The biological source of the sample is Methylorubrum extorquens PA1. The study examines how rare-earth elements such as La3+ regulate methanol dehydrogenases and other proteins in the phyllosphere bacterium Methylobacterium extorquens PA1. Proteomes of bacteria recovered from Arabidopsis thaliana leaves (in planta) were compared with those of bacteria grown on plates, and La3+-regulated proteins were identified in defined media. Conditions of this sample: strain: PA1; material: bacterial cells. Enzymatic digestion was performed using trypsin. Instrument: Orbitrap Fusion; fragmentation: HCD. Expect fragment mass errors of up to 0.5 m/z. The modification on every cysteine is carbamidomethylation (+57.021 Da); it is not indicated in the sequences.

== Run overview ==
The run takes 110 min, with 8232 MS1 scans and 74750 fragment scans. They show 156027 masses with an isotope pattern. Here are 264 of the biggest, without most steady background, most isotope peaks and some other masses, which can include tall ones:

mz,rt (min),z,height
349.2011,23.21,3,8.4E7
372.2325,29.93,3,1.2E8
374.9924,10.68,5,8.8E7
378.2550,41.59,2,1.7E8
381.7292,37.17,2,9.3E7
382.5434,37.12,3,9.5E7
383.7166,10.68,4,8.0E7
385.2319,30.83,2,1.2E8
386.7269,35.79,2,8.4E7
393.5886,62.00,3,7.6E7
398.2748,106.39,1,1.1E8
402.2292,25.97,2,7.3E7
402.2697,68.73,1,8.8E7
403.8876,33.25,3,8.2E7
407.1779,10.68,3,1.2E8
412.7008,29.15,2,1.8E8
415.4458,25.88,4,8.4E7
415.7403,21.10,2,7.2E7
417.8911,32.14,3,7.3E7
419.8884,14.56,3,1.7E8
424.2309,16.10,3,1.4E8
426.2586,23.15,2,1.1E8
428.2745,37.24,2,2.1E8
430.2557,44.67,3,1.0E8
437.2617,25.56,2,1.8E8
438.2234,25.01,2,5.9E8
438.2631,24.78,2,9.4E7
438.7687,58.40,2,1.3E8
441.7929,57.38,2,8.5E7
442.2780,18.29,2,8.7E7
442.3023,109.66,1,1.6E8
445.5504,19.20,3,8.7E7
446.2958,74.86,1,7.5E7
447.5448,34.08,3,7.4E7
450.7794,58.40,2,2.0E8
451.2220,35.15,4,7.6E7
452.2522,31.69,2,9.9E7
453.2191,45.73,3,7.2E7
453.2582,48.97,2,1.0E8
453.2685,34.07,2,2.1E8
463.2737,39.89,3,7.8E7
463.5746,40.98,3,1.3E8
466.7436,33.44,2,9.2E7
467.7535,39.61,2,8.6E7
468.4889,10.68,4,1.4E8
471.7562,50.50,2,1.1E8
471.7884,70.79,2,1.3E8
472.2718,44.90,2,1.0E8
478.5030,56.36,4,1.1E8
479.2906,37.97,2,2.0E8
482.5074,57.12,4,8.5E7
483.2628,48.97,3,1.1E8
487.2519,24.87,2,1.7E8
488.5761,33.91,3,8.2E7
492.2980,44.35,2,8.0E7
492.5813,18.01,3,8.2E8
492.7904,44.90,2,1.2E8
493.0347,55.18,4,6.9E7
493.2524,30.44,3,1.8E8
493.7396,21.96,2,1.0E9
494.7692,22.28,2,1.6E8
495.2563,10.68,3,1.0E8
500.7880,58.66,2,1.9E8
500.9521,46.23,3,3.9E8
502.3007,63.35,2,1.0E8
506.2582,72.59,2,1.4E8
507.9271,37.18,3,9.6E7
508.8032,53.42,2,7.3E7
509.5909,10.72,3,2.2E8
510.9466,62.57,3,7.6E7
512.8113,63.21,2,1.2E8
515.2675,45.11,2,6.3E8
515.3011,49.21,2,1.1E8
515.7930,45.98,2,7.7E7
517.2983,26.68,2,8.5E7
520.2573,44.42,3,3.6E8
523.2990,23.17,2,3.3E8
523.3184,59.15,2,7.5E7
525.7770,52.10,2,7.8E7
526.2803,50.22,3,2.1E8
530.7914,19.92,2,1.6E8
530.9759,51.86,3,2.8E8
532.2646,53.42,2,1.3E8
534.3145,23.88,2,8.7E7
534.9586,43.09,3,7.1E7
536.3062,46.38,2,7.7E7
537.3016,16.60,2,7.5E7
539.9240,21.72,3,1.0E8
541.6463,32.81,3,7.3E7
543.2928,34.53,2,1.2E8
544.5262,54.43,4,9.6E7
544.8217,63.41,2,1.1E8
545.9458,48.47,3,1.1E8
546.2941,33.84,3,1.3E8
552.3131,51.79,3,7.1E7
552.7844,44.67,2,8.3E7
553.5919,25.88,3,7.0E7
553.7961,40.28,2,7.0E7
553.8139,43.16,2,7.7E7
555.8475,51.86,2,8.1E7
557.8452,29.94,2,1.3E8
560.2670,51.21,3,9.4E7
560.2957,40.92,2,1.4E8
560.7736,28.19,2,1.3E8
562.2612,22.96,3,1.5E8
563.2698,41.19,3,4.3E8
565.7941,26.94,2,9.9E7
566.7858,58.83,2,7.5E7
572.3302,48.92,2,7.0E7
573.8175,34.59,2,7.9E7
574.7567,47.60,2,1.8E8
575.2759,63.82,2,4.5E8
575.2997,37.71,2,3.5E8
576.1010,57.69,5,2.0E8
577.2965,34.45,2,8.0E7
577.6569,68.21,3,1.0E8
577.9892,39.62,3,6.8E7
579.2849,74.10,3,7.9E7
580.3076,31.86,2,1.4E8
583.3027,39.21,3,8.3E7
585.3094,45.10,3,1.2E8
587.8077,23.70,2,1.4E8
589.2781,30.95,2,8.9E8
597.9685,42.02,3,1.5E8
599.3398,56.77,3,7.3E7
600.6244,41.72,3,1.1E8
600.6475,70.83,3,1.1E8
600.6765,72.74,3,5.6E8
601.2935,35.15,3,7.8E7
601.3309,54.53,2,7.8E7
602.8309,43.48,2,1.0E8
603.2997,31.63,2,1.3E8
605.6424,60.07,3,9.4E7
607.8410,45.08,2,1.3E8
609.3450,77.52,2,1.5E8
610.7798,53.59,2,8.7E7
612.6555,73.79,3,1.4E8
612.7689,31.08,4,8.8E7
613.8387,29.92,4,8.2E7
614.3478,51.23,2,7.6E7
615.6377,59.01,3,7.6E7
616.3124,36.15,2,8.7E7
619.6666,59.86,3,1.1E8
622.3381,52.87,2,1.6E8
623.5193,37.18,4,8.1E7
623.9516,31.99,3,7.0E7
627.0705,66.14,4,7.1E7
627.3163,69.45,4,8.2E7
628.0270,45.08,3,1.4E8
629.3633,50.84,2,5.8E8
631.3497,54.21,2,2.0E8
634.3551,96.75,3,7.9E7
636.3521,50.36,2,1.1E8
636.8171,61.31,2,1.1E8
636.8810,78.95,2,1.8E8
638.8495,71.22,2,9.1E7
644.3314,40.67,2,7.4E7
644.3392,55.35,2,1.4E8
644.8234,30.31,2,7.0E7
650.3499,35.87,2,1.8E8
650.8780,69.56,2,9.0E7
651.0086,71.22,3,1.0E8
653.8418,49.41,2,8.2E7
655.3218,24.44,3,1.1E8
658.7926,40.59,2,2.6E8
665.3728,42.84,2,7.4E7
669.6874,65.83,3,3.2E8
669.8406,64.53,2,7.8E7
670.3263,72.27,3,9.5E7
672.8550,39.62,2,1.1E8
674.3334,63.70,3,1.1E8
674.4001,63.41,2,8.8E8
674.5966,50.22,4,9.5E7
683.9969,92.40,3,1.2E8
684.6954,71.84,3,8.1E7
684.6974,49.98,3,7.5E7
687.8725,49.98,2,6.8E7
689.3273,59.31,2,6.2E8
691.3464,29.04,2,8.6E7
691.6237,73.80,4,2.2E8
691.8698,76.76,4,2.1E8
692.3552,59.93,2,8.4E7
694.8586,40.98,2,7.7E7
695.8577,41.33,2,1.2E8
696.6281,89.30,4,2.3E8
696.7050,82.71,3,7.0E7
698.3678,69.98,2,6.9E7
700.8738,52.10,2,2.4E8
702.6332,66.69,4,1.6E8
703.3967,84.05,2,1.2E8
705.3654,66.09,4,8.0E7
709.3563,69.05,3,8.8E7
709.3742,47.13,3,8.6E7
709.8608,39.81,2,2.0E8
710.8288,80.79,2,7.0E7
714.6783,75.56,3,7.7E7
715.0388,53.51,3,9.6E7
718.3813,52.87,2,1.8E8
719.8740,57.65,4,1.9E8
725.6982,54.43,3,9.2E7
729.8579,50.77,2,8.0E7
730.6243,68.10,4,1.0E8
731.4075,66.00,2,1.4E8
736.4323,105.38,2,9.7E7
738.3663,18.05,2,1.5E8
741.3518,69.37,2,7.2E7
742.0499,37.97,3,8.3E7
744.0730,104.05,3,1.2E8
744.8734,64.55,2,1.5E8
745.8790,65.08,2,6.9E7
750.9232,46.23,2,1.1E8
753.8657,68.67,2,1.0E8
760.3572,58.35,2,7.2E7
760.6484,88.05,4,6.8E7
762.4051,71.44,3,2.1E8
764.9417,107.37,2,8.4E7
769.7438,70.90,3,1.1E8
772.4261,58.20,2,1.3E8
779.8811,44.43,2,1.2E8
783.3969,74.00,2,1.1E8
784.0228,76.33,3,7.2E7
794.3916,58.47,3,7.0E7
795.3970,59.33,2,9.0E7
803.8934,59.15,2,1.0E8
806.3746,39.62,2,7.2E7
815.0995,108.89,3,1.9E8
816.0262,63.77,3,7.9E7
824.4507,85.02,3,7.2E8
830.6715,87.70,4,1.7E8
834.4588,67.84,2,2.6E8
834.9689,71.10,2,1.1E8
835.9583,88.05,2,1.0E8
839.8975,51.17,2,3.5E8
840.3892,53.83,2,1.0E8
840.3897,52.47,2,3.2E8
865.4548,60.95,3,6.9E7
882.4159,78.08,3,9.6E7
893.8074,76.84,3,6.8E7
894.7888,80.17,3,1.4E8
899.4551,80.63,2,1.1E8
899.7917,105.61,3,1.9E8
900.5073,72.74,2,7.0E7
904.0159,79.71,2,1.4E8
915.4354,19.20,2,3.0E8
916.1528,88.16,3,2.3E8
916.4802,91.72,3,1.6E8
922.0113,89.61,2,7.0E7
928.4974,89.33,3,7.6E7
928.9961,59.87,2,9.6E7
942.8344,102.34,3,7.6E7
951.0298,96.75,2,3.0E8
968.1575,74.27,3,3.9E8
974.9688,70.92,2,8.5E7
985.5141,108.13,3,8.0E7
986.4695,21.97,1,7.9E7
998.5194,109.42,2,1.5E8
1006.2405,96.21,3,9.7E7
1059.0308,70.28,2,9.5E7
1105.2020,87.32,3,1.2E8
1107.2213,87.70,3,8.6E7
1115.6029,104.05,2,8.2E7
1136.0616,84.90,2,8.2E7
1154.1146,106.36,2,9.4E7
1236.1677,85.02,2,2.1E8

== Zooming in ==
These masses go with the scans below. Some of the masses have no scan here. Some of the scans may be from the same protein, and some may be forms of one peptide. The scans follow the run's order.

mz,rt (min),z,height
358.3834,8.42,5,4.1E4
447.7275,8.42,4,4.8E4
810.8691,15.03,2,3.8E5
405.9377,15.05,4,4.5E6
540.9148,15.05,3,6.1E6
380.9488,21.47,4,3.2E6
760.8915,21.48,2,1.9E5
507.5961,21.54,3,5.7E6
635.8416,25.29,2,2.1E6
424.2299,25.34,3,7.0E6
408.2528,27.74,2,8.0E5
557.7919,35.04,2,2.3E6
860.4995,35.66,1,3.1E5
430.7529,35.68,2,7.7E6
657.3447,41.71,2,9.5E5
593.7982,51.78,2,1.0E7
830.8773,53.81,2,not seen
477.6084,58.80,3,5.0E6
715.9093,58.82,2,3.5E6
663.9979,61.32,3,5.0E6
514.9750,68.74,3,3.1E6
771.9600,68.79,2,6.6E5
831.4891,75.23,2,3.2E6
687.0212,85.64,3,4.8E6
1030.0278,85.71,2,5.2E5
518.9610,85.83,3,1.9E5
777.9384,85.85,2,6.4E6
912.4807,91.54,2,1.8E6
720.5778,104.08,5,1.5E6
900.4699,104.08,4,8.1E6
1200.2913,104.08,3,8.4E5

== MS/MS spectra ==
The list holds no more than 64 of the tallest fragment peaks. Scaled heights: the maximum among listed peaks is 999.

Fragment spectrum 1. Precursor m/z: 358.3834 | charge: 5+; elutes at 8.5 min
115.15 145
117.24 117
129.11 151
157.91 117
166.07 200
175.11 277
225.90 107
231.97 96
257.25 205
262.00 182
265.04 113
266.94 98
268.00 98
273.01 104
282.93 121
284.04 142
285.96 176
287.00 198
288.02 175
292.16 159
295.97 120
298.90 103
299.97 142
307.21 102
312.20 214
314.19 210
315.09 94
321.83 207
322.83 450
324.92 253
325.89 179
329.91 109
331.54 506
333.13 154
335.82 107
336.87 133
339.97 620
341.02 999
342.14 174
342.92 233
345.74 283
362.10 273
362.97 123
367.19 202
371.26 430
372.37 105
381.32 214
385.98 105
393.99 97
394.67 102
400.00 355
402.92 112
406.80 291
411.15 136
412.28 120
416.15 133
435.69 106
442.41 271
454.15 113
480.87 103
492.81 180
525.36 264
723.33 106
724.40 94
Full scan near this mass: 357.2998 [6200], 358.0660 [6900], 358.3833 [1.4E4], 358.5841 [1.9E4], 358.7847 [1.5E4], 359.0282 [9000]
Labelled peaks: y(1) +R 175.11, y(2) +R 331.54, y(5) 2+ +PTD 322.83, y(6) 2+ +P 371.26, y(8) 2+ +AA 442.41, b(2) +AG 129.11, y(9) 3+ or b(7) 2+ 341.02
Best hit: AGSPDRPSHAAPPTDRR
Confidence: confident
Source protein: Uncharacterized protein (BK022_02850, A0A1S1P4K5, Methylorubrum extorquens)

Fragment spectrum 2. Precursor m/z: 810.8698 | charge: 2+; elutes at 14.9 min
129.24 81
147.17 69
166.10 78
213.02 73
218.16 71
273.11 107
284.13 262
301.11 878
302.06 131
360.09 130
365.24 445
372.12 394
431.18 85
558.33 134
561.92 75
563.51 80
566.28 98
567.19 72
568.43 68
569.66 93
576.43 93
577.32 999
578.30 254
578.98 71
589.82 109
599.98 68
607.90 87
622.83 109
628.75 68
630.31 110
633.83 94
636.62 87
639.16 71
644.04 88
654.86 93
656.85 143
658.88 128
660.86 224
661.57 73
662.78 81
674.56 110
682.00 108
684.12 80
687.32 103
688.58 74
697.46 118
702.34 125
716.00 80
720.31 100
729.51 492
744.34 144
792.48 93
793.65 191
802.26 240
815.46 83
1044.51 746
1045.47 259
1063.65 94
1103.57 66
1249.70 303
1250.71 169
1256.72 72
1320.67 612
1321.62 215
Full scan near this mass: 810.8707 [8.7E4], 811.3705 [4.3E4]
Labelled peaks: y(1) +K 147.17, y(2) +A 218.16, y(3) +F 365.24, y(5) +PD 577.32, y(9) 1063.65, y(11) +GE 1249.70, y(12) +A 1320.67, y(12) 2+ 660.86, y(13) 2+ +H 729.51, b(2) +YH 301.11, b(3) +A 372.12, b(5) +GE 558.33, b(6) +E 687.32, b(7) +K 815.46, b(9) +ND 1044.51, b(11) +PD 1256.72, b(11) 2+ 628.75, b(12) 2+ +F 702.34, b(2)-NH3 284.13, a(2) 273.11, y(5) isotope 578.30, b(9) isotope 1045.47, y(11) isotope 1250.71, y(12) isotope 1321.62
Best hit: YHAGEEKNDPDFAK
Confidence: confident
Source protein: Phosphoglycerate kinase (pgk, A9W5A7, Methylorubrum extorquens)

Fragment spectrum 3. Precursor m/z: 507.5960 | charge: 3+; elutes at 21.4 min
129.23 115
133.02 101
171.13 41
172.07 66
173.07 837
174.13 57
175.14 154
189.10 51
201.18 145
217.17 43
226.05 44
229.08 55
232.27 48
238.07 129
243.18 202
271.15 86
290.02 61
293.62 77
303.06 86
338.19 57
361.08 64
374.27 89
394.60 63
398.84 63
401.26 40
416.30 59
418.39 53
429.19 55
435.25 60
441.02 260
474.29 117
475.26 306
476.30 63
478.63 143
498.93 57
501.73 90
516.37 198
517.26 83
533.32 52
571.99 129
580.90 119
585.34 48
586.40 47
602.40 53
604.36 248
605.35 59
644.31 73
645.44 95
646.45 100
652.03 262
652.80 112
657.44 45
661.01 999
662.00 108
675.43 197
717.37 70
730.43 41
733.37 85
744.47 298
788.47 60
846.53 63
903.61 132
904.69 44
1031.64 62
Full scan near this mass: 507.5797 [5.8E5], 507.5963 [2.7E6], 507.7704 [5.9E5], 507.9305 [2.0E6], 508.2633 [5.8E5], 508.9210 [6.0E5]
Labelled peaks: y(1) +R 175.14, y(3) +AK 374.27, y(4) +T 475.26, y(5) +E 604.36, y(6) +A 675.43, y(6) 2+ 338.19, y(7) +L 788.47, y(8) +D 903.61, y(9) +K 1031.64, y(9) 2+ 516.37, y(10) 2+ +E 580.90, y(11) 2+ +C 661.01, y(11) 3+ 441.02, y(12) 2+ +L 717.37, y(12) 3+ 478.63, b(2) +SL 201.18, b(3) +C 361.08, b(6) +EKD 733.37, b(7) +L 846.53, y(6)-H2O 657.44, y(10)-H2O 2+ 571.99, y(11)-H2O 2+ 652.03, a(2) 173.07, precursor-H2O 3+ 501.73, y(4) isotope 476.30, y(5) isotope 605.35, y(8) isotope 904.69
Best hit: SLCEKDLAETAKR
Confidence: confident
Source protein: Phosphoglycerate kinase (pgk, A9W5A7, Methylorubrum extorquens)

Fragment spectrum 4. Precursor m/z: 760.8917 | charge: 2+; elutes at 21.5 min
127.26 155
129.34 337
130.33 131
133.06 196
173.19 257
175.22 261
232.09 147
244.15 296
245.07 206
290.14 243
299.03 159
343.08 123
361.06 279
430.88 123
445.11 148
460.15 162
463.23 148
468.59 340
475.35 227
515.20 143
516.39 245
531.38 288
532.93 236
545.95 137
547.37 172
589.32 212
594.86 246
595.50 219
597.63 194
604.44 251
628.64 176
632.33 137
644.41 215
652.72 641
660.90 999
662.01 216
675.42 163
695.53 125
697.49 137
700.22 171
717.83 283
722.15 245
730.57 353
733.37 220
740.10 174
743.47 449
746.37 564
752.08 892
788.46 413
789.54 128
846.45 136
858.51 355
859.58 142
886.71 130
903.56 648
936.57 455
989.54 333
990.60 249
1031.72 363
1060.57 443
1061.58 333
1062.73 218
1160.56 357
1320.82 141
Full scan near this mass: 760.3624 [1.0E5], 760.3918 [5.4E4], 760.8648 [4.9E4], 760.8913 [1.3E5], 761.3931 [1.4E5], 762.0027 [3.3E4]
The same neutral mass as scan 3, at another charge and at about the same time. Recurring here: that scan's y(4), y(5), y(6), y(7), y(8), y(9), y(9) 2+ and y(11) 2+.
Labelled peaks: y(1) +R 175.22, y(4) +TAK 475.35, y(5) +E 604.44, y(6) +A 675.42, y(7) +L 788.46, y(8) +D 903.56, y(9) +K 1031.72, y(9) 2+ 516.39, y(10) +E 1160.56, y(11) +C 1320.82, y(11) 2+ 660.90, b(3) +SLC 361.06, b(6) +EKD 733.37, b(7) +L 846.45, b(3)-H2O 343.08, a(2) 173.19, precursor-H2O 2+ 752.08, y(7) isotope 789.54
Best hit: SLCEKDLAETAKR
Confidence: confident
Source protein: Phosphoglycerate kinase (pgk, A9W5A7, Methylorubrum extorquens)

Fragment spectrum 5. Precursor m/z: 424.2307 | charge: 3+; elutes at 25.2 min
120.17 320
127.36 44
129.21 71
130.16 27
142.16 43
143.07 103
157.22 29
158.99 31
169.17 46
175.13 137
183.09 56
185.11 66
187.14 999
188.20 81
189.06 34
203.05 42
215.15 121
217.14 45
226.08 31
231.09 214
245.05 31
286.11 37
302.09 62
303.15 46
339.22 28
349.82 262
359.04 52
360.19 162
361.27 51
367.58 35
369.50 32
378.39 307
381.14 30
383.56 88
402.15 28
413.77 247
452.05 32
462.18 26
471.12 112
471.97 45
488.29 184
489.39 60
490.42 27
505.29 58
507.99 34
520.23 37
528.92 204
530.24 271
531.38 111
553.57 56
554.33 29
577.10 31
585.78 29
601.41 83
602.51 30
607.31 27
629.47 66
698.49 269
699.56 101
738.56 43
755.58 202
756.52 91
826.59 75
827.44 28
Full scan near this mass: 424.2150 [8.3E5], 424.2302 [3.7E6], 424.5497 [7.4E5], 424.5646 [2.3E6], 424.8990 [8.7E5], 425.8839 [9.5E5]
Labelled peaks: y(1) +R 175.13, y(3) +GK 360.19, y(4) +Q 488.29, y(5) +L 601.41, y(6) +P 698.49, y(6) 2+ 349.82, y(7) +G 755.58, y(7) 2+ 378.39, y(8) +A 826.59, y(8) 2+ 413.77, y(9) 2+ +D 471.12, y(10) 2+ +D 528.92, b(2) +TL 215.15, a(2) 187.14, y(3) isotope 361.27, y(4) isotope 489.39, y(5) isotope 602.51, y(6) isotope 699.56, y(7) isotope 756.52, y(8) isotope 827.44
Best hit: TLDDAGPLQGKR
Confidence: confident
Source protein: Phosphoglycerate kinase (pgk, A9W5A7, Methylorubrum extorquens)

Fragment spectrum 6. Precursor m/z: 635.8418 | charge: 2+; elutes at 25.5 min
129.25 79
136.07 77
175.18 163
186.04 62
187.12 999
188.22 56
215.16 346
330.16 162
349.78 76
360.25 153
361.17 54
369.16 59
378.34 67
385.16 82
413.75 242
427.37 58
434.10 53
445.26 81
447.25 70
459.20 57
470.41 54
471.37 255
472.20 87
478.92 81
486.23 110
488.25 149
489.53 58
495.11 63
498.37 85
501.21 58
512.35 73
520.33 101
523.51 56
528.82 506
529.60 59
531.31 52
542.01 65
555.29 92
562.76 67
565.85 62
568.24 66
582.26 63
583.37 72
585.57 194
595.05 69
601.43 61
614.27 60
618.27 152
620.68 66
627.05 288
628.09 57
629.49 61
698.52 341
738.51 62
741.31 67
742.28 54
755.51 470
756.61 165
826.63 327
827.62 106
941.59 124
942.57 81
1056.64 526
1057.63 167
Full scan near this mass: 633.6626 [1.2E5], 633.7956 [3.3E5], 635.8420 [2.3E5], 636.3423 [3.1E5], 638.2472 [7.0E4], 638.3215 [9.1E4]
The same neutral mass as scan 5, at another charge and at about the same time. Recurring here: that scan's y(5), y(6), y(6) 2+, y(7), y(7) 2+, y(8), y(8) 2+ and y(10) 2+.
Labelled peaks: y(1) +R 175.18, y(3) +GK 360.25, y(5) +LQ 601.43, y(6) +P 698.52, y(6) 2+ 349.78, y(7) +G 755.51, y(7) 2+ 378.34, y(8) +A 826.63, y(8) 2+ 413.75, y(9) +D 941.59, y(10) +D 1056.64, y(10) 2+ 528.82, y(11) 2+ +L 585.57, b(2) +TL 215.16, b(3) +D 330.16, b(4) +D 445.26, y(4)-H2O 470.41, y(5)-H2O 583.37, y(7)-NH3 738.51, b(4)-H2O 427.37, b(5)-H2O 498.37, b(6)-H2O 555.29, a(2) 187.12, y(9) 2+ or y(4)-NH3 471.37, y(4) or a(5) 488.25, precursor-H2O 2+ 627.05, y(3) isotope 361.17, y(7) isotope 756.61, y(8) isotope 827.62, y(9) isotope 942.57, y(10) isotope 1057.63
Best hit: TLDDAGPLQGKR
Confidence: confident
Source protein: Phosphoglycerate kinase (pgk, A9W5A7, Methylorubrum extorquens)

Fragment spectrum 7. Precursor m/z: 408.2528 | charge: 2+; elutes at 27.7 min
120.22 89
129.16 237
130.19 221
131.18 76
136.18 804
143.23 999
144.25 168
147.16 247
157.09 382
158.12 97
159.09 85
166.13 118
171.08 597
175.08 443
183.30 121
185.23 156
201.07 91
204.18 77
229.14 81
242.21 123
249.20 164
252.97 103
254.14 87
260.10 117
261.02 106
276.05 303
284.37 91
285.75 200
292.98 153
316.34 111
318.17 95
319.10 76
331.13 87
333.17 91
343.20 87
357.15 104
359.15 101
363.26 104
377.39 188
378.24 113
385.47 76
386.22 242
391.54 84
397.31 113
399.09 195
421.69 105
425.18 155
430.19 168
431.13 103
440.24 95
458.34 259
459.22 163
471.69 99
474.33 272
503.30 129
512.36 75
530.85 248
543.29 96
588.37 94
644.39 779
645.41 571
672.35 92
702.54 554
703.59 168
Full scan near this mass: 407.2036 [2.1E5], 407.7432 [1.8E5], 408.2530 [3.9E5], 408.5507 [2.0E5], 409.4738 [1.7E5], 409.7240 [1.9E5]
Labelled peaks: y(1) +K 147.16, y(2) +L 260.10, y(3) +A 331.13, y(6) +GTV 588.37, y(7) +G 645.41, y(8) +G 702.54, b(2) +LG 171.08, b(5) +GGT 386.22, y(1)-H2O 129.16, y(2)-H2O 242.21, a(2) 143.23, y(8) isotope 703.59
Best hit: LGGGTVALK
Confidence: fairly confident
Source protein: Extensin family protein (KEC54_04585, A0A2N9AX15, Methylorubrum extorquens)

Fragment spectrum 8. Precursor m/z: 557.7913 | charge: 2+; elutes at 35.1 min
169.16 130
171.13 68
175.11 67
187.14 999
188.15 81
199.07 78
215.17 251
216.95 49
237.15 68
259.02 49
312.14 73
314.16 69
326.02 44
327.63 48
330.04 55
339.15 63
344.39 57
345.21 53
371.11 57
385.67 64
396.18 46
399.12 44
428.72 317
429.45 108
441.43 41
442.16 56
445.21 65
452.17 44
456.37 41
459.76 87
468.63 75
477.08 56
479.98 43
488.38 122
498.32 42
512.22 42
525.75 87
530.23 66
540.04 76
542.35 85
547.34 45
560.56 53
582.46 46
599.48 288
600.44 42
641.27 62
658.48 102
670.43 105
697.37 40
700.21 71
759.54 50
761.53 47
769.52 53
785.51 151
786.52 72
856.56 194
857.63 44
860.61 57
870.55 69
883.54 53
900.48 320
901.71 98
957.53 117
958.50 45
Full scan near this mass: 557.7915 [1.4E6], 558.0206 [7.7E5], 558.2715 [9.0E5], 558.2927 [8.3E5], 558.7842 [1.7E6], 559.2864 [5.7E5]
Compared with scan 6, the neutral mass is about 156.10 Da lighter. Shared peaks include scan 6's b(2) and b(4). Shifted by that mass: that scan's y(6) to 542.35 (y(5) here), y(7) to 599.48 (y(6) here), y(8) to 670.43 (y(7) here), y(9) to 785.51 (y(8) here), y(10) to 900.48 (y(9) here).
Labelled peaks: y(5) 542.35, y(6) +G 599.48, y(7) +A 670.43, y(8) +D 785.51, y(9) +D 900.48, b(2) +TL 215.17, b(4) +DD 445.21, y(6)-NH3 582.46, b(3)-H2O 312.14, a(2) 187.14, y(6) isotope 600.44, y(8) isotope 786.52
Best hit: TLDDAGPLQGK
Confidence: confident
Source protein: Phosphoglycerate kinase (pgk, A9W5A7, Methylorubrum extorquens)

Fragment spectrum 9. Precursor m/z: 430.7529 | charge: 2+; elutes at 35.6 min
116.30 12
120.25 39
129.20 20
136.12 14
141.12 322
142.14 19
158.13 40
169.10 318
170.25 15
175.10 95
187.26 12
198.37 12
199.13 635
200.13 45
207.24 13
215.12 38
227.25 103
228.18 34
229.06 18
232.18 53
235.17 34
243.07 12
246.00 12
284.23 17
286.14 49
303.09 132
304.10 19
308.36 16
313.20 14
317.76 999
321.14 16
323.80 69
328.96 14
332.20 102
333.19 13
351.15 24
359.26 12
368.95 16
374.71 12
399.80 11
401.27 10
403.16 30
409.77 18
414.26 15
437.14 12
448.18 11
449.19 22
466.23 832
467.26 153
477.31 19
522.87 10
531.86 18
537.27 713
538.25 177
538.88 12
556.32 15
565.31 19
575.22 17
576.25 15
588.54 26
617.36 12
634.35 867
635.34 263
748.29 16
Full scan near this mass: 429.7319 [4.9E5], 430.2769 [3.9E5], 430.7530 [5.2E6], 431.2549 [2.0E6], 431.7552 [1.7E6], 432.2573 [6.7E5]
Labelled peaks: y(1) +R 175.10, y(2) +G 232.18, y(3) +A 303.09, y(4) +Y 466.23, y(5) +A 537.27, y(6) +P 634.35, y(6) 2+ 317.76, b(2) +LL 227.25, y(1)-NH3 158.13, y(2)-NH3 215.12, y(3)-NH3 286.14, y(4)-NH3 449.19, a(2) 199.13, y(4) isotope 467.26, y(5) isotope 538.25, y(6) isotope 635.34
Best hit: LLPAYAGR
Confidence: confident
Source protein: Phosphoglycerate kinase (pgk, A9W5A7, Methylorubrum extorquens)

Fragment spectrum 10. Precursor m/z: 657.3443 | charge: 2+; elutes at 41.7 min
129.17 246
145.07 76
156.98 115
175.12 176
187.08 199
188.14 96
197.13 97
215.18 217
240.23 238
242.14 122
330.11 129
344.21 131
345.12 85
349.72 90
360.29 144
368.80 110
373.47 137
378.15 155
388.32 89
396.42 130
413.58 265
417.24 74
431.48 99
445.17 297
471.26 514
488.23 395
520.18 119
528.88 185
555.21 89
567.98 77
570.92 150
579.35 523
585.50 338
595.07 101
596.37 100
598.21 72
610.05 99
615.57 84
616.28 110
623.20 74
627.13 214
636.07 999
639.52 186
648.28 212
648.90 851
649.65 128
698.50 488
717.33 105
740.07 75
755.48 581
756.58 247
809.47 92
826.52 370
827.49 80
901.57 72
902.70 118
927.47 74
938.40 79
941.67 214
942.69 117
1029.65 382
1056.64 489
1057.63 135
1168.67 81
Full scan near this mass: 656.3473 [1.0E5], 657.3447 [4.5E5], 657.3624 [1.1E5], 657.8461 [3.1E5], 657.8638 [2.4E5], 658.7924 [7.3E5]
Relative to scan 5, this peptide measures about 43.00 Da heavier. The peaks in common include scan 5's y(1), y(3), y(6), y(6) 2+, y(7), y(8) and y(10) 2+.
Labelled peaks: y(1) +R 175.12, y(3) +GK 360.29, y(6) +PLQ 698.50, y(6) 2+ 349.72, y(7) +G 755.48, y(8) +A 826.52, y(9) +D 941.67, y(10) +D 1056.64, y(10) 2+ 528.88, y(11) 2+ +L 585.50, b(1) +[+43.0058]-T 145.07, b(6) 616.28, y(8)-NH3 809.47, b(2)-H2O 240.23, b(6)-H2O 598.21, y(9) 2+ or y(4)-NH3 471.26, b(4) or y(4) 488.23, precursor-H2O 2+ 648.28, y(7) isotope 756.58, y(8) isotope 827.49, y(9) isotope 942.69, y(10) isotope 1057.63
Best hit: [+43.0058]-TLDDAGPLQGKR
Confidence: fairly confident
Source protein: Phosphoglycerate kinase (pgk, A9W5A7, Methylorubrum extorquens)

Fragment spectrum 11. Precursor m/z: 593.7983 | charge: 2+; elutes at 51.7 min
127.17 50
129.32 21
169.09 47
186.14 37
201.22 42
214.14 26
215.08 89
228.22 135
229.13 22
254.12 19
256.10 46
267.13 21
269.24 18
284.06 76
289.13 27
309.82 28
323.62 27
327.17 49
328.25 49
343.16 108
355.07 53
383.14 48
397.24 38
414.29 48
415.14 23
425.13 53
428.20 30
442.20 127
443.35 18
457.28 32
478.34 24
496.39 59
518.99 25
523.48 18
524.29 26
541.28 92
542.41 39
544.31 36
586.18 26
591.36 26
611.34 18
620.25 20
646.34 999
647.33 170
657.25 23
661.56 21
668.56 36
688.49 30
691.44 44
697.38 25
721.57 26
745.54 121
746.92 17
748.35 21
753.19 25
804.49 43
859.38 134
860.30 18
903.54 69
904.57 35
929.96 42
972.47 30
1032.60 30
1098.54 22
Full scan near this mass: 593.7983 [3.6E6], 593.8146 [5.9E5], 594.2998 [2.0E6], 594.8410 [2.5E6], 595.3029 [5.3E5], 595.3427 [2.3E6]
Labelled peaks: y(3) +GGR 289.13, y(6) +PME 646.34, y(6) 2+ 323.62, y(7) +V 745.54, y(8) +N 859.38, y(9) +L 972.47, y(10) 2+ +D 544.31, b(2) +VD 215.08, b(3) +L 328.25, b(4) +N 442.20, b(5) +V 541.28, y(2)-H2O 214.14, b(4)-NH3 425.13, b(5)-NH3 524.29, b(6)-H2O 620.25, a(4) 414.29, b(4) isotope 443.35, b(5) isotope 542.41, y(6) isotope 647.33, y(8) isotope 860.30
Best hit: VDLNVPMEGGR
Confidence: confident
Source protein: Phosphoglycerate kinase (pgk, A9W5A7, Methylorubrum extorquens)

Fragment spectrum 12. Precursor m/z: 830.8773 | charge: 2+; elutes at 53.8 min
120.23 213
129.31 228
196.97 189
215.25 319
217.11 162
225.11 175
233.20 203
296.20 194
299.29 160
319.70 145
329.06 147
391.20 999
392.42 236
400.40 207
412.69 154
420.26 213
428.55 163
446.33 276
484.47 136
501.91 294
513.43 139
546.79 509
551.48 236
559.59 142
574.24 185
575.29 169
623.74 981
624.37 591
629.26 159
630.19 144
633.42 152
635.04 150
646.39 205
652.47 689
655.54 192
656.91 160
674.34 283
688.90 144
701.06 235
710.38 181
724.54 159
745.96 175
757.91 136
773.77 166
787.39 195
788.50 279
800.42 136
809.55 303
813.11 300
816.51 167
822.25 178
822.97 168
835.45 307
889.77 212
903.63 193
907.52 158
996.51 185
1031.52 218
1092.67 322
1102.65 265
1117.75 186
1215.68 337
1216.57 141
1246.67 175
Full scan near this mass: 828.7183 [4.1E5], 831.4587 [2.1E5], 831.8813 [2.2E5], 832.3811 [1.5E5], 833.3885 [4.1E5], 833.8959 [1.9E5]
Labelled peaks: y(3) +PFK 391.20, y(7) 835.45, y(9) +PC 1092.67, y(9) 2+ 546.79, y(11) +PG 1246.67, y(11) 2+ 623.74, y(12) 2+ +G 652.47, b(2)-H2O 225.11, b(10)-H2O 996.51, a(2) 215.25, imm F 120.23
Best hit: EIDGPGPCGMQQPFK
Confidence: fairly confident
Source protein: Extensin family protein (KEC54_04585, A0A2N9AX15, Methylorubrum extorquens)

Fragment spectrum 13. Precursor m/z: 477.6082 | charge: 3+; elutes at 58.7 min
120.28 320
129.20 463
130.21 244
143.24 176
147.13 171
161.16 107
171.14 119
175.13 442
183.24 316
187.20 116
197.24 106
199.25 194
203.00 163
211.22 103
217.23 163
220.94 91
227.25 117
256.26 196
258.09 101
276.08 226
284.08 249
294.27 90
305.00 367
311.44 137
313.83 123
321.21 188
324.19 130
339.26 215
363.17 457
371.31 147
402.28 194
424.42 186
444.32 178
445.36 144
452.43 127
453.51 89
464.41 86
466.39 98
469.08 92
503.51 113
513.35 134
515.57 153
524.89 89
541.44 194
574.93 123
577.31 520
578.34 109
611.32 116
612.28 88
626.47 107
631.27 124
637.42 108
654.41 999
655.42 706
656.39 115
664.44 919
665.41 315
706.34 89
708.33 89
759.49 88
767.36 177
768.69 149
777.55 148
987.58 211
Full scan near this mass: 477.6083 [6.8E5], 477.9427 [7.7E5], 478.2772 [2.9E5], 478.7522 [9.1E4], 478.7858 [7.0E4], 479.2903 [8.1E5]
Labelled peaks: y(1) +K 147.13, y(2) +E 276.08, y(3) +S 363.17, y(5) +TL 577.31, y(6) +S 664.44, y(7) +L 777.55, y(9) +PI 987.58, b(2) +DS 203.00, b(4) +LK 444.32, b(5) +P 541.44, b(6) +I 654.41, b(7) +L 767.36, y(1)-H2O 129.20, a(2) 175.13, y(6) isotope 665.41
Best hit: DSLKPILSTLSEK
Confidence: confident
Source protein: Phosphoglycerate kinase (pgk, A9W5A7, Methylorubrum extorquens)

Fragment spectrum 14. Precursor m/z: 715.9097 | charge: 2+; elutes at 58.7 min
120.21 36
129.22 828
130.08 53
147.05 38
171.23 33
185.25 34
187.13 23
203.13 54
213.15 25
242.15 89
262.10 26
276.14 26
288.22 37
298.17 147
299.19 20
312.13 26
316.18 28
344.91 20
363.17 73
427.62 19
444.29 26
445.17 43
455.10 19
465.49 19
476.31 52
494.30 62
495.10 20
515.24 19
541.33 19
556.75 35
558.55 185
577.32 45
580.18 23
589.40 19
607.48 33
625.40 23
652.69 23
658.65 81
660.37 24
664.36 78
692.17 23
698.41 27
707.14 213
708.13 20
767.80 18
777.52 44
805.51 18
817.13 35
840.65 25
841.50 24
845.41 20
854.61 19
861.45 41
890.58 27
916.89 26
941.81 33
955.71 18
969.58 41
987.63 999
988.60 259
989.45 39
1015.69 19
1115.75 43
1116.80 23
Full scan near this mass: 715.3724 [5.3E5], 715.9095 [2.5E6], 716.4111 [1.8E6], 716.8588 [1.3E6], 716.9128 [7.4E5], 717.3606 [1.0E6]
Same neutral mass as scan 13, at another charge and at about the same time. Shared peaks include that scan's b(5), y(1), y(2), y(3), y(5), y(6), y(7) and y(9).
Labelled peaks: y(1) +K 147.05, y(2) +E 276.14, y(3) +S 363.17, y(4) +L 476.31, y(5) +T 577.32, y(6) +S 664.36, y(7) +L 777.52, y(8) +I 890.58, y(9) +P 987.63, y(9) 2+ 494.30, y(10) +K 1115.75, y(10) 2+ 558.55, y(12) 2+ +SL 658.65, b(2) +DS 203.13, b(3) +L 316.18, b(4) +K 444.29, b(5) +P 541.33, b(8) +ILS 854.61, y(1)-H2O 129.22, y(9)-H2O 969.58, b(3)-H2O 298.17, a(3) 288.22, precursor-H2O 2+ 707.14, y(9) isotope 988.60, y(10) isotope 1116.80
Best hit: DSLKPILSTLSEK
Confidence: confident
Source protein: Phosphoglycerate kinase (pgk, A9W5A7, Methylorubrum extorquens)

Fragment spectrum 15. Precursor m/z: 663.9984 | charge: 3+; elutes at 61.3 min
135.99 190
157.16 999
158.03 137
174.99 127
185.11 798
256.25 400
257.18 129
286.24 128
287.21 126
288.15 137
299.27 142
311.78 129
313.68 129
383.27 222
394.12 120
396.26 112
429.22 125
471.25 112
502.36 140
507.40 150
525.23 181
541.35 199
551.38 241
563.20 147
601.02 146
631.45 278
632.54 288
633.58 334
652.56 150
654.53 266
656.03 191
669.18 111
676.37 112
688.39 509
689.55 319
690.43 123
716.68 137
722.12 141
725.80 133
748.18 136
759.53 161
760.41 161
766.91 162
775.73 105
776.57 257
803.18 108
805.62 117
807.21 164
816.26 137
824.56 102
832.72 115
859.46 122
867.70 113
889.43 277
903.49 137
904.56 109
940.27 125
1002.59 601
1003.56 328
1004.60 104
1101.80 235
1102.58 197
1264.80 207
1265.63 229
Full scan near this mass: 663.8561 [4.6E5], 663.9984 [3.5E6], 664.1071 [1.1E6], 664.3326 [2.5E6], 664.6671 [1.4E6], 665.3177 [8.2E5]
Labelled peaks: y(3) +AHR 383.27, y(5) +SA 541.35, y(6) +F 688.39, y(7) +A 759.53, y(9) +NE 1002.59, y(10) 2+ +V 551.38, y(11) +Y 1264.80, y(14) 2+ +GDI 775.73, y(15) 2+ +N 832.72, y(17) 2+ +AA 903.49, b(2) +AL 185.11, b(3) +A 256.25, b(9) 889.43, a(4) 299.27, a(2) or y(1)-H2O 157.16, imm Y 135.99, y(9) isotope 1003.56
Best hit: ALAANGDIYVNEAFSAAHR
Confidence: confident
Source protein: Phosphoglycerate kinase (pgk, A9W5A7, Methylorubrum extorquens)

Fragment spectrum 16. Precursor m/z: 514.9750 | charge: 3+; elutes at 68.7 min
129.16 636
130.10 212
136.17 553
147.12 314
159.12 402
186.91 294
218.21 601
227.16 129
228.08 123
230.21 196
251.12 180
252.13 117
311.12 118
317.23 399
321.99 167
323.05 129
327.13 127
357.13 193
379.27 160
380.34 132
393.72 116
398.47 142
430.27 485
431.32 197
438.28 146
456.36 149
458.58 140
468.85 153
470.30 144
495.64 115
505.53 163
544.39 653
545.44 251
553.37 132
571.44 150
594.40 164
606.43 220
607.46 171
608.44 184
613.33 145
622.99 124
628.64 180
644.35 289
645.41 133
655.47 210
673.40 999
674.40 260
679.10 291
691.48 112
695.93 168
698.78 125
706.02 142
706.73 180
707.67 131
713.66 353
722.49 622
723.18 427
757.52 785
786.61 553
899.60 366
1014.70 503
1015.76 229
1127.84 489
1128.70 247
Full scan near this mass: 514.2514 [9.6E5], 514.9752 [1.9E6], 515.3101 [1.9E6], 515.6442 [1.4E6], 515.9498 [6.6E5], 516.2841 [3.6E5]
Labelled peaks: y(1) +K 147.12, y(2) +A 218.21, y(3) +V 317.23, y(4) +L 430.27, y(5) +N 544.39, y(6) +E 673.40, y(7) +L 786.61, y(7) 2+ 393.72, y(8) +L 899.60, y(9) +D 1014.70, y(10) +I 1127.84, y(11) 2+ +K 628.64, y(12) 2+ +T 679.10, y(13) 2+ +S 722.49, b(6) 644.35, b(7) +L 757.52, b(7) 2+ 379.27, y(1)-H2O 129.16, a(2) 159.12, y(4) isotope 431.32, y(5) isotope 545.44, b(6) isotope 645.41, y(6) isotope 674.40, y(9) isotope 1015.76, y(10) isotope 1128.70
Best hit: VSTKIDLLENLVAK
Confidence: confident
Source protein: Phosphoglycerate kinase (pgk, A9W5A7, Methylorubrum extorquens)

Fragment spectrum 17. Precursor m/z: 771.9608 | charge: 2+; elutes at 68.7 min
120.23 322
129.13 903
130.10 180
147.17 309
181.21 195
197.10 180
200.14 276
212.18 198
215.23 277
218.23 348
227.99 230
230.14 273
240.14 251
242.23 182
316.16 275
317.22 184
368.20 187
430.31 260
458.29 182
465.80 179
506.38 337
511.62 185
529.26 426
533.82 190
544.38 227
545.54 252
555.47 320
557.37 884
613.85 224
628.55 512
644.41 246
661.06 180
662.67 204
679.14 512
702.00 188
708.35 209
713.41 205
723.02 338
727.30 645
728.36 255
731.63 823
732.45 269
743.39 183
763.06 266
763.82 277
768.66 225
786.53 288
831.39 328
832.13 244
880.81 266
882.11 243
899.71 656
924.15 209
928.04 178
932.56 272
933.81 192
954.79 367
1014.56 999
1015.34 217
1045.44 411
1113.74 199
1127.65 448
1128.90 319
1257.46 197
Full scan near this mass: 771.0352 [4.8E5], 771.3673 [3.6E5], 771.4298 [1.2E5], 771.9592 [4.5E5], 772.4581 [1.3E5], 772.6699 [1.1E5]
The same neutral mass as scan 16, in a different charge state and at about the same time. Shared peaks include that scan's y(4), y(5), y(7), y(8), y(9), y(10), y(11) 2+ and y(12) 2+.
Labelled peaks: y(1) +K 147.17, y(2) +A 218.23, y(4) +LV 430.31, y(5) +N 544.38, y(7) +LE 786.53, y(8) +L 899.71, y(9) +D 1014.56, y(10) +I 1127.65, y(11) 2+ +K 628.55, y(12) 2+ +T 679.14, b(5) 529.26, b(6) +D 644.41, b(10) 1113.74, b(10) 2+ 557.37, y(1)-H2O 129.13, y(2)-H2O 200.14, precursor-H2O 2+ 763.06, precursor-NH3 2+ 763.82
Best hit: VSTKIDLLENLVAK
Confidence: confident
Source protein: Phosphoglycerate kinase (pgk, A9W5A7, Methylorubrum extorquens)

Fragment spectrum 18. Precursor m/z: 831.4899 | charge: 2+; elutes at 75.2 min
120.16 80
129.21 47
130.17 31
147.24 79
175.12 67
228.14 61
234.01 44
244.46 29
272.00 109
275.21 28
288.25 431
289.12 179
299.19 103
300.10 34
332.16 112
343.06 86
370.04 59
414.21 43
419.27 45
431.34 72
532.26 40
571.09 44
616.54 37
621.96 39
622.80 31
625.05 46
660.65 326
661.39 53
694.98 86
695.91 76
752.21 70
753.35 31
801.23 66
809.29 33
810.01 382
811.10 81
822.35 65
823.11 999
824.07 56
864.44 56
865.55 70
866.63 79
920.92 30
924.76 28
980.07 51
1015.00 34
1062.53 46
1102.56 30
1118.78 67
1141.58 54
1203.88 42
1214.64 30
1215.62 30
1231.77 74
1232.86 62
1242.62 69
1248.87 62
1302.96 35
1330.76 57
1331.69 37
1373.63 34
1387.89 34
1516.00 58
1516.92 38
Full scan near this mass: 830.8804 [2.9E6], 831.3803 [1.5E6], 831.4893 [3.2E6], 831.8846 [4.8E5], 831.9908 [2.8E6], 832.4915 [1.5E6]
Labelled peaks: y(1) +K 147.24, y(3) +GA 275.21, y(4) +G 332.16, y(5) +V 431.34, y(10) 924.76, y(13) +PAR 1248.87, y(13) 2+ 625.05, y(14) 2+ +A 660.65, b(3) +[+43.0058]-GLE 343.06, b(11) 1118.78, b(13) +IV 1330.76, b(14) +G 1387.89, b(16) +GA 1516.00, y(1)-H2O 129.21, b(12)-NH3 1214.64, b(13) isotope 1331.69, b(16) isotope 1516.92
Best hit: [+43.0058]-GLEAPARPVIAIVGGAK
Confidence: leaning
Source protein: Phosphoglycerate kinase (pgk, A9W5A7, Methylorubrum extorquens), if the peptide is right

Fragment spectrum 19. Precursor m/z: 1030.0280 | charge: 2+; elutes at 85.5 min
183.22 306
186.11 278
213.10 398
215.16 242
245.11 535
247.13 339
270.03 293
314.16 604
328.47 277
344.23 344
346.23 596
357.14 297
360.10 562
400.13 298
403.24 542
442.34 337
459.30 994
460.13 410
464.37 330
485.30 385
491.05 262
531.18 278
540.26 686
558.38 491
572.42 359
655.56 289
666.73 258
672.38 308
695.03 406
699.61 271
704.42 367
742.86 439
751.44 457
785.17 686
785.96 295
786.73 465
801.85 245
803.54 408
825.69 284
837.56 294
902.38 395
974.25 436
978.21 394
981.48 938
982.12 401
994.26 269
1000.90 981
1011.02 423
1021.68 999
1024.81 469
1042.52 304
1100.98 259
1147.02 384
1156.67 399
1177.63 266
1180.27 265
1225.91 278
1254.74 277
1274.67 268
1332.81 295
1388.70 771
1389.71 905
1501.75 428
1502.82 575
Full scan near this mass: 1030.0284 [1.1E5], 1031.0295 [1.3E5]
Labelled peaks: y(4) 403.24, y(5) +H 540.26, y(12) 1274.67, y(13) 2+ +G 666.73, y(14) +G 1388.70, y(14) 2+ 695.03, y(15) +I 1501.75, y(15) 2+ 751.44, b(2) +VD 215.16, b(3) +M 346.23, b(4) +L 459.30, b(5) +V 558.38, y(2)-H2O 186.11, y(3)-H2O 314.16, b(4) isotope 460.13
Best hit: VDMLVIGGGMANTFLHAQGK
Confidence: fairly confident
Source protein: Phosphoglycerate kinase (pgk, A9W5A7, Methylorubrum extorquens)

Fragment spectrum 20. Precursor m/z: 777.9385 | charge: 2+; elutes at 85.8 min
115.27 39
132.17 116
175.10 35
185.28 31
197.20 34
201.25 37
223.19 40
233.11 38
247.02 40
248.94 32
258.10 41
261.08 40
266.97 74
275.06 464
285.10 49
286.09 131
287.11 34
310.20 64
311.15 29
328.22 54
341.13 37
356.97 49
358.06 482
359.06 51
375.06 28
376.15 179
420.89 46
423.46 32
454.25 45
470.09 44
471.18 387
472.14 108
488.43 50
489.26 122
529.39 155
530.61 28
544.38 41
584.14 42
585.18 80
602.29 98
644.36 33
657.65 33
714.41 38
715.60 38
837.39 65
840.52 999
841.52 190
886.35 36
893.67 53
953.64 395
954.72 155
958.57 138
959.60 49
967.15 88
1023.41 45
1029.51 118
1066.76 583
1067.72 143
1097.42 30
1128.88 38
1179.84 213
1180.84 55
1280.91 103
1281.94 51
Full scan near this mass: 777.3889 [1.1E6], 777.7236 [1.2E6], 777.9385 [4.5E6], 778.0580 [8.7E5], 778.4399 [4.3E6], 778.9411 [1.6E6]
Labelled peaks: y(1) +R 175.10, y(5) 529.39, y(6) +D 644.36, y(8) +PV 840.52, y(8) 2+ 420.89, y(9) +L 953.64, y(10) +I 1066.76, y(11) +I 1179.84, y(12) +T 1280.91, b(2) +NC 275.06, b(3) +T 376.15, b(4) +I 489.26, b(5) +I 602.29, y(3)-NH3 328.22, b(2)-NH3 258.10, b(3)-H2O 358.06, b(4)-H2O 471.18, b(5)-NH3 585.18, b(8)-H2O 893.67, y(8) isotope 841.52, y(9) isotope 954.72, y(10) isotope 1067.72, y(11) isotope 1180.84, y(12) isotope 1281.94
Best hit: NCTIILPVDALVAR
Confidence: confident
Source protein: Phosphoglycerate kinase (pgk, A9W5A7, Methylorubrum extorquens)

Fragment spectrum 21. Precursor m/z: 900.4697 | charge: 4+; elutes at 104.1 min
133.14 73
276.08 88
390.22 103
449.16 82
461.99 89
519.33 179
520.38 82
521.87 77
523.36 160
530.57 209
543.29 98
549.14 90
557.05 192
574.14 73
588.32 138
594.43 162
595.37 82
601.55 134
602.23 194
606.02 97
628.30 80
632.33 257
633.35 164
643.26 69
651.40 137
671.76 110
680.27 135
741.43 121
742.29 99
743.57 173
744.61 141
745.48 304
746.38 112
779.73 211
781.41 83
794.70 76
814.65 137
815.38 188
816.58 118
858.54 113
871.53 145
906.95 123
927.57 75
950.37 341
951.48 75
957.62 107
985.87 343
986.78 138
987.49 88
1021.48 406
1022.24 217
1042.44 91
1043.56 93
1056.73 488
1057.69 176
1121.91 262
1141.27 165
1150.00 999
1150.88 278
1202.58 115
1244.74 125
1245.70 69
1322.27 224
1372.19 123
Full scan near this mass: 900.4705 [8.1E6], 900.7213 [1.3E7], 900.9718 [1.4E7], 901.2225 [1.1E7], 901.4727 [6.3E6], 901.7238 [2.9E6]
Labelled peaks: y(2) +TR 276.08, y(3) +N 390.22, y(4) +E 519.33, y(5) +L 632.33, y(6) +L 745.48, y(7) +I 858.54, y(8) +V 957.62, y(11) +DGD 1244.74, y(13) 2+ +LK 743.57, y(15) 2+ +AA 814.65, y(17) 2+ +AI 906.95, y(18) 2+ +S 950.37, y(19) 2+ +A 985.87, y(20) 2+ +A 1021.48, y(21) 2+ +A 1056.73, y(23) 2+ +GE 1150.00, b(5) 523.36, b(6) +A 594.43, b(7) +F 741.43, b(9) +GE 927.57, b(10) +D 1042.44, b(10) 2+ 521.87, b(11) +C 1202.58, b(12) 2+ +V 651.40, b(16) 2+ 815.38, b(8)-NH3 781.41, y(4) isotope 520.38, b(6) isotope 595.37, y(6) isotope 746.38, y(11) isotope 1245.70
Best hit: LGRPVAFGEDCVGEAAASAIAALKDGDVILLENTR
Confidence: confident
Source protein: Phosphoglycerate kinase (pgk, A9W5A7, Methylorubrum extorquens)

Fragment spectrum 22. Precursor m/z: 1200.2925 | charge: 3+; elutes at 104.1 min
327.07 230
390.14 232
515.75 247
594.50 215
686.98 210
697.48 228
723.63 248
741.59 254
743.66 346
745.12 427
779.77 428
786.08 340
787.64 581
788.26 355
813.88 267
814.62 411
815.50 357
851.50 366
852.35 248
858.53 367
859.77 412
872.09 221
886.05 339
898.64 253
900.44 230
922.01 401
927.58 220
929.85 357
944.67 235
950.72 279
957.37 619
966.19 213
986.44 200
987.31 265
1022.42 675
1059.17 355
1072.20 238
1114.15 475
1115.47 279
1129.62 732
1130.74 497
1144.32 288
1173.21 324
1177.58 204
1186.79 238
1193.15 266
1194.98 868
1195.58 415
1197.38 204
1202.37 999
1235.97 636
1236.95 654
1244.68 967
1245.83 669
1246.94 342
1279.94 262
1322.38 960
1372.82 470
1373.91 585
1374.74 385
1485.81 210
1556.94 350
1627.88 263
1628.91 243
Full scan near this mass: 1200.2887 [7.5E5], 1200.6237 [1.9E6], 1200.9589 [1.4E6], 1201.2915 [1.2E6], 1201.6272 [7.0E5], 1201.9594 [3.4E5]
Same neutral mass as scan 21, in a different charge state and at about the same time. Shared peaks include that scan's b(9), b(11), y(3), y(7), y(8), y(11), y(13) 2+ and y(15) 2+.
Labelled peaks: y(3) +NTR 390.14, y(7) 858.53, y(8) +V 957.37, y(10) +GD 1129.62, y(11) +D 1244.68, y(12) +K 1372.82, y(12) 2+ 686.98, y(13) +L 1485.81, y(13) 2+ 743.66, y(14) +A 1556.94, y(15) +A 1627.88, y(15) 2+ 814.62, b(3) +LGR 327.07, b(6) +PVA 594.50, b(7) +F 741.59, b(9) +GE 927.58, b(11) +DC 1202.37, b(19) 2+ 929.85, b(20) 2+ +I 986.44, b(21) 2+ +A 1022.42, b(23) 2+ +AL 1114.15, b(24) 3+ +K 786.08, b(25) 2+ +D 1235.97, y(10) isotope 1130.74, y(11) isotope 1245.83, y(15) isotope 1628.91
Best hit: LGRPVAFGEDCVGEAAASAIAALKDGDVILLENTR
Confidence: confident
Source protein: Phosphoglycerate kinase (pgk, A9W5A7, Methylorubrum extorquens)

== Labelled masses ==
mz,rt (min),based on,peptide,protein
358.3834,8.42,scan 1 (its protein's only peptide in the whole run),AGSPDRPSHAAPPTDRR,Uncharacterized protein (A0A1S1P4K5) (rests on one peptide)
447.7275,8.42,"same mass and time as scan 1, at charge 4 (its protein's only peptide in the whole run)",AGSPDRPSHAAPPTDRR,Uncharacterized protein (A0A1S1P4K5) (rests on one peptide)
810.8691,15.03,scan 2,YHAGEEKNDPDFAK,pgk
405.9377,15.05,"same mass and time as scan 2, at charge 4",YHAGEEKNDPDFAK,pgk
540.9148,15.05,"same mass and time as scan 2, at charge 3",YHAGEEKNDPDFAK,pgk
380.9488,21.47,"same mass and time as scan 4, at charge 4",SLCEKDLAETAKR,pgk
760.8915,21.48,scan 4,SLCEKDLAETAKR,pgk
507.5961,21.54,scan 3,SLCEKDLAETAKR,pgk
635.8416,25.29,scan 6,TLDDAGPLQGKR,pgk
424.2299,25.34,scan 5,TLDDAGPLQGKR,pgk
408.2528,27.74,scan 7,LGGGTVALK,Extensin family protein (A0A2N9AX15)
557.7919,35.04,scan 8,TLDDAGPLQGK,pgk
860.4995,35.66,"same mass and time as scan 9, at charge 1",LLPAYAGR,pgk
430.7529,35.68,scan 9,LLPAYAGR,pgk
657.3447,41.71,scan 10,[+43.0058]-TLDDAGPLQGKR,pgk
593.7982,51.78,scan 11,VDLNVPMEGGR,pgk
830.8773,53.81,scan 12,EIDGPGPCGMQQPFK,Extensin family protein (A0A2N9AX15)
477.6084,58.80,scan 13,DSLKPILSTLSEK,pgk
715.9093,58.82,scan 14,DSLKPILSTLSEK,pgk
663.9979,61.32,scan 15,ALAANGDIYVNEAFSAAHR,pgk
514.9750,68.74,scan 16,VSTKIDLLENLVAK,pgk
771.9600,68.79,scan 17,VSTKIDLLENLVAK,pgk
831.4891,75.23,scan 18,[+43.0058]-GLEAPARPVIAIVGGAK (uncertain),"pgk, if the peptide is right"
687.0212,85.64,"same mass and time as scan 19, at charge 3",VDMLVIGGGMANTFLHAQGK,pgk
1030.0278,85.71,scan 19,VDMLVIGGGMANTFLHAQGK,pgk
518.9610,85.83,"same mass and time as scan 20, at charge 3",NCTIILPVDALVAR,pgk
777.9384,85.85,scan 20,NCTIILPVDALVAR,pgk
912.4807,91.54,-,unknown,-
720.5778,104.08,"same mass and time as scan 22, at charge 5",LGRPVAFGEDCVGEAAASAIAALKDGDVILLENTR,pgk
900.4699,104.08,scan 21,LGRPVAFGEDCVGEAAASAIAALKDGDVILLENTR,pgk
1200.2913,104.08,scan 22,LGRPVAFGEDCVGEAAASAIAALKDGDVILLENTR,pgk

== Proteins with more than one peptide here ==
- Scans 2, 3, 4, 5, 6, 8, 9, 10, 11, 13, 14, 15, 16, 17, 19, 20, 21 and 22: 12 peptides of Phosphoglycerate kinase (pgk, A9W5A7, Methylorubrum extorquens). These scans cover residues 6-17, 22-32, 73-153, 164-171, 200-233, 238-250 and 259-272 of its 400 residues. Scan 18 may belong here too.
- Scans 7 and 12: 2 peptides of Extensin family protein (KEC54_04585, A0A2N9AX15, Methylorubrum extorquens). These scans cover residues 57-71 and 75-83 of its 329 residues.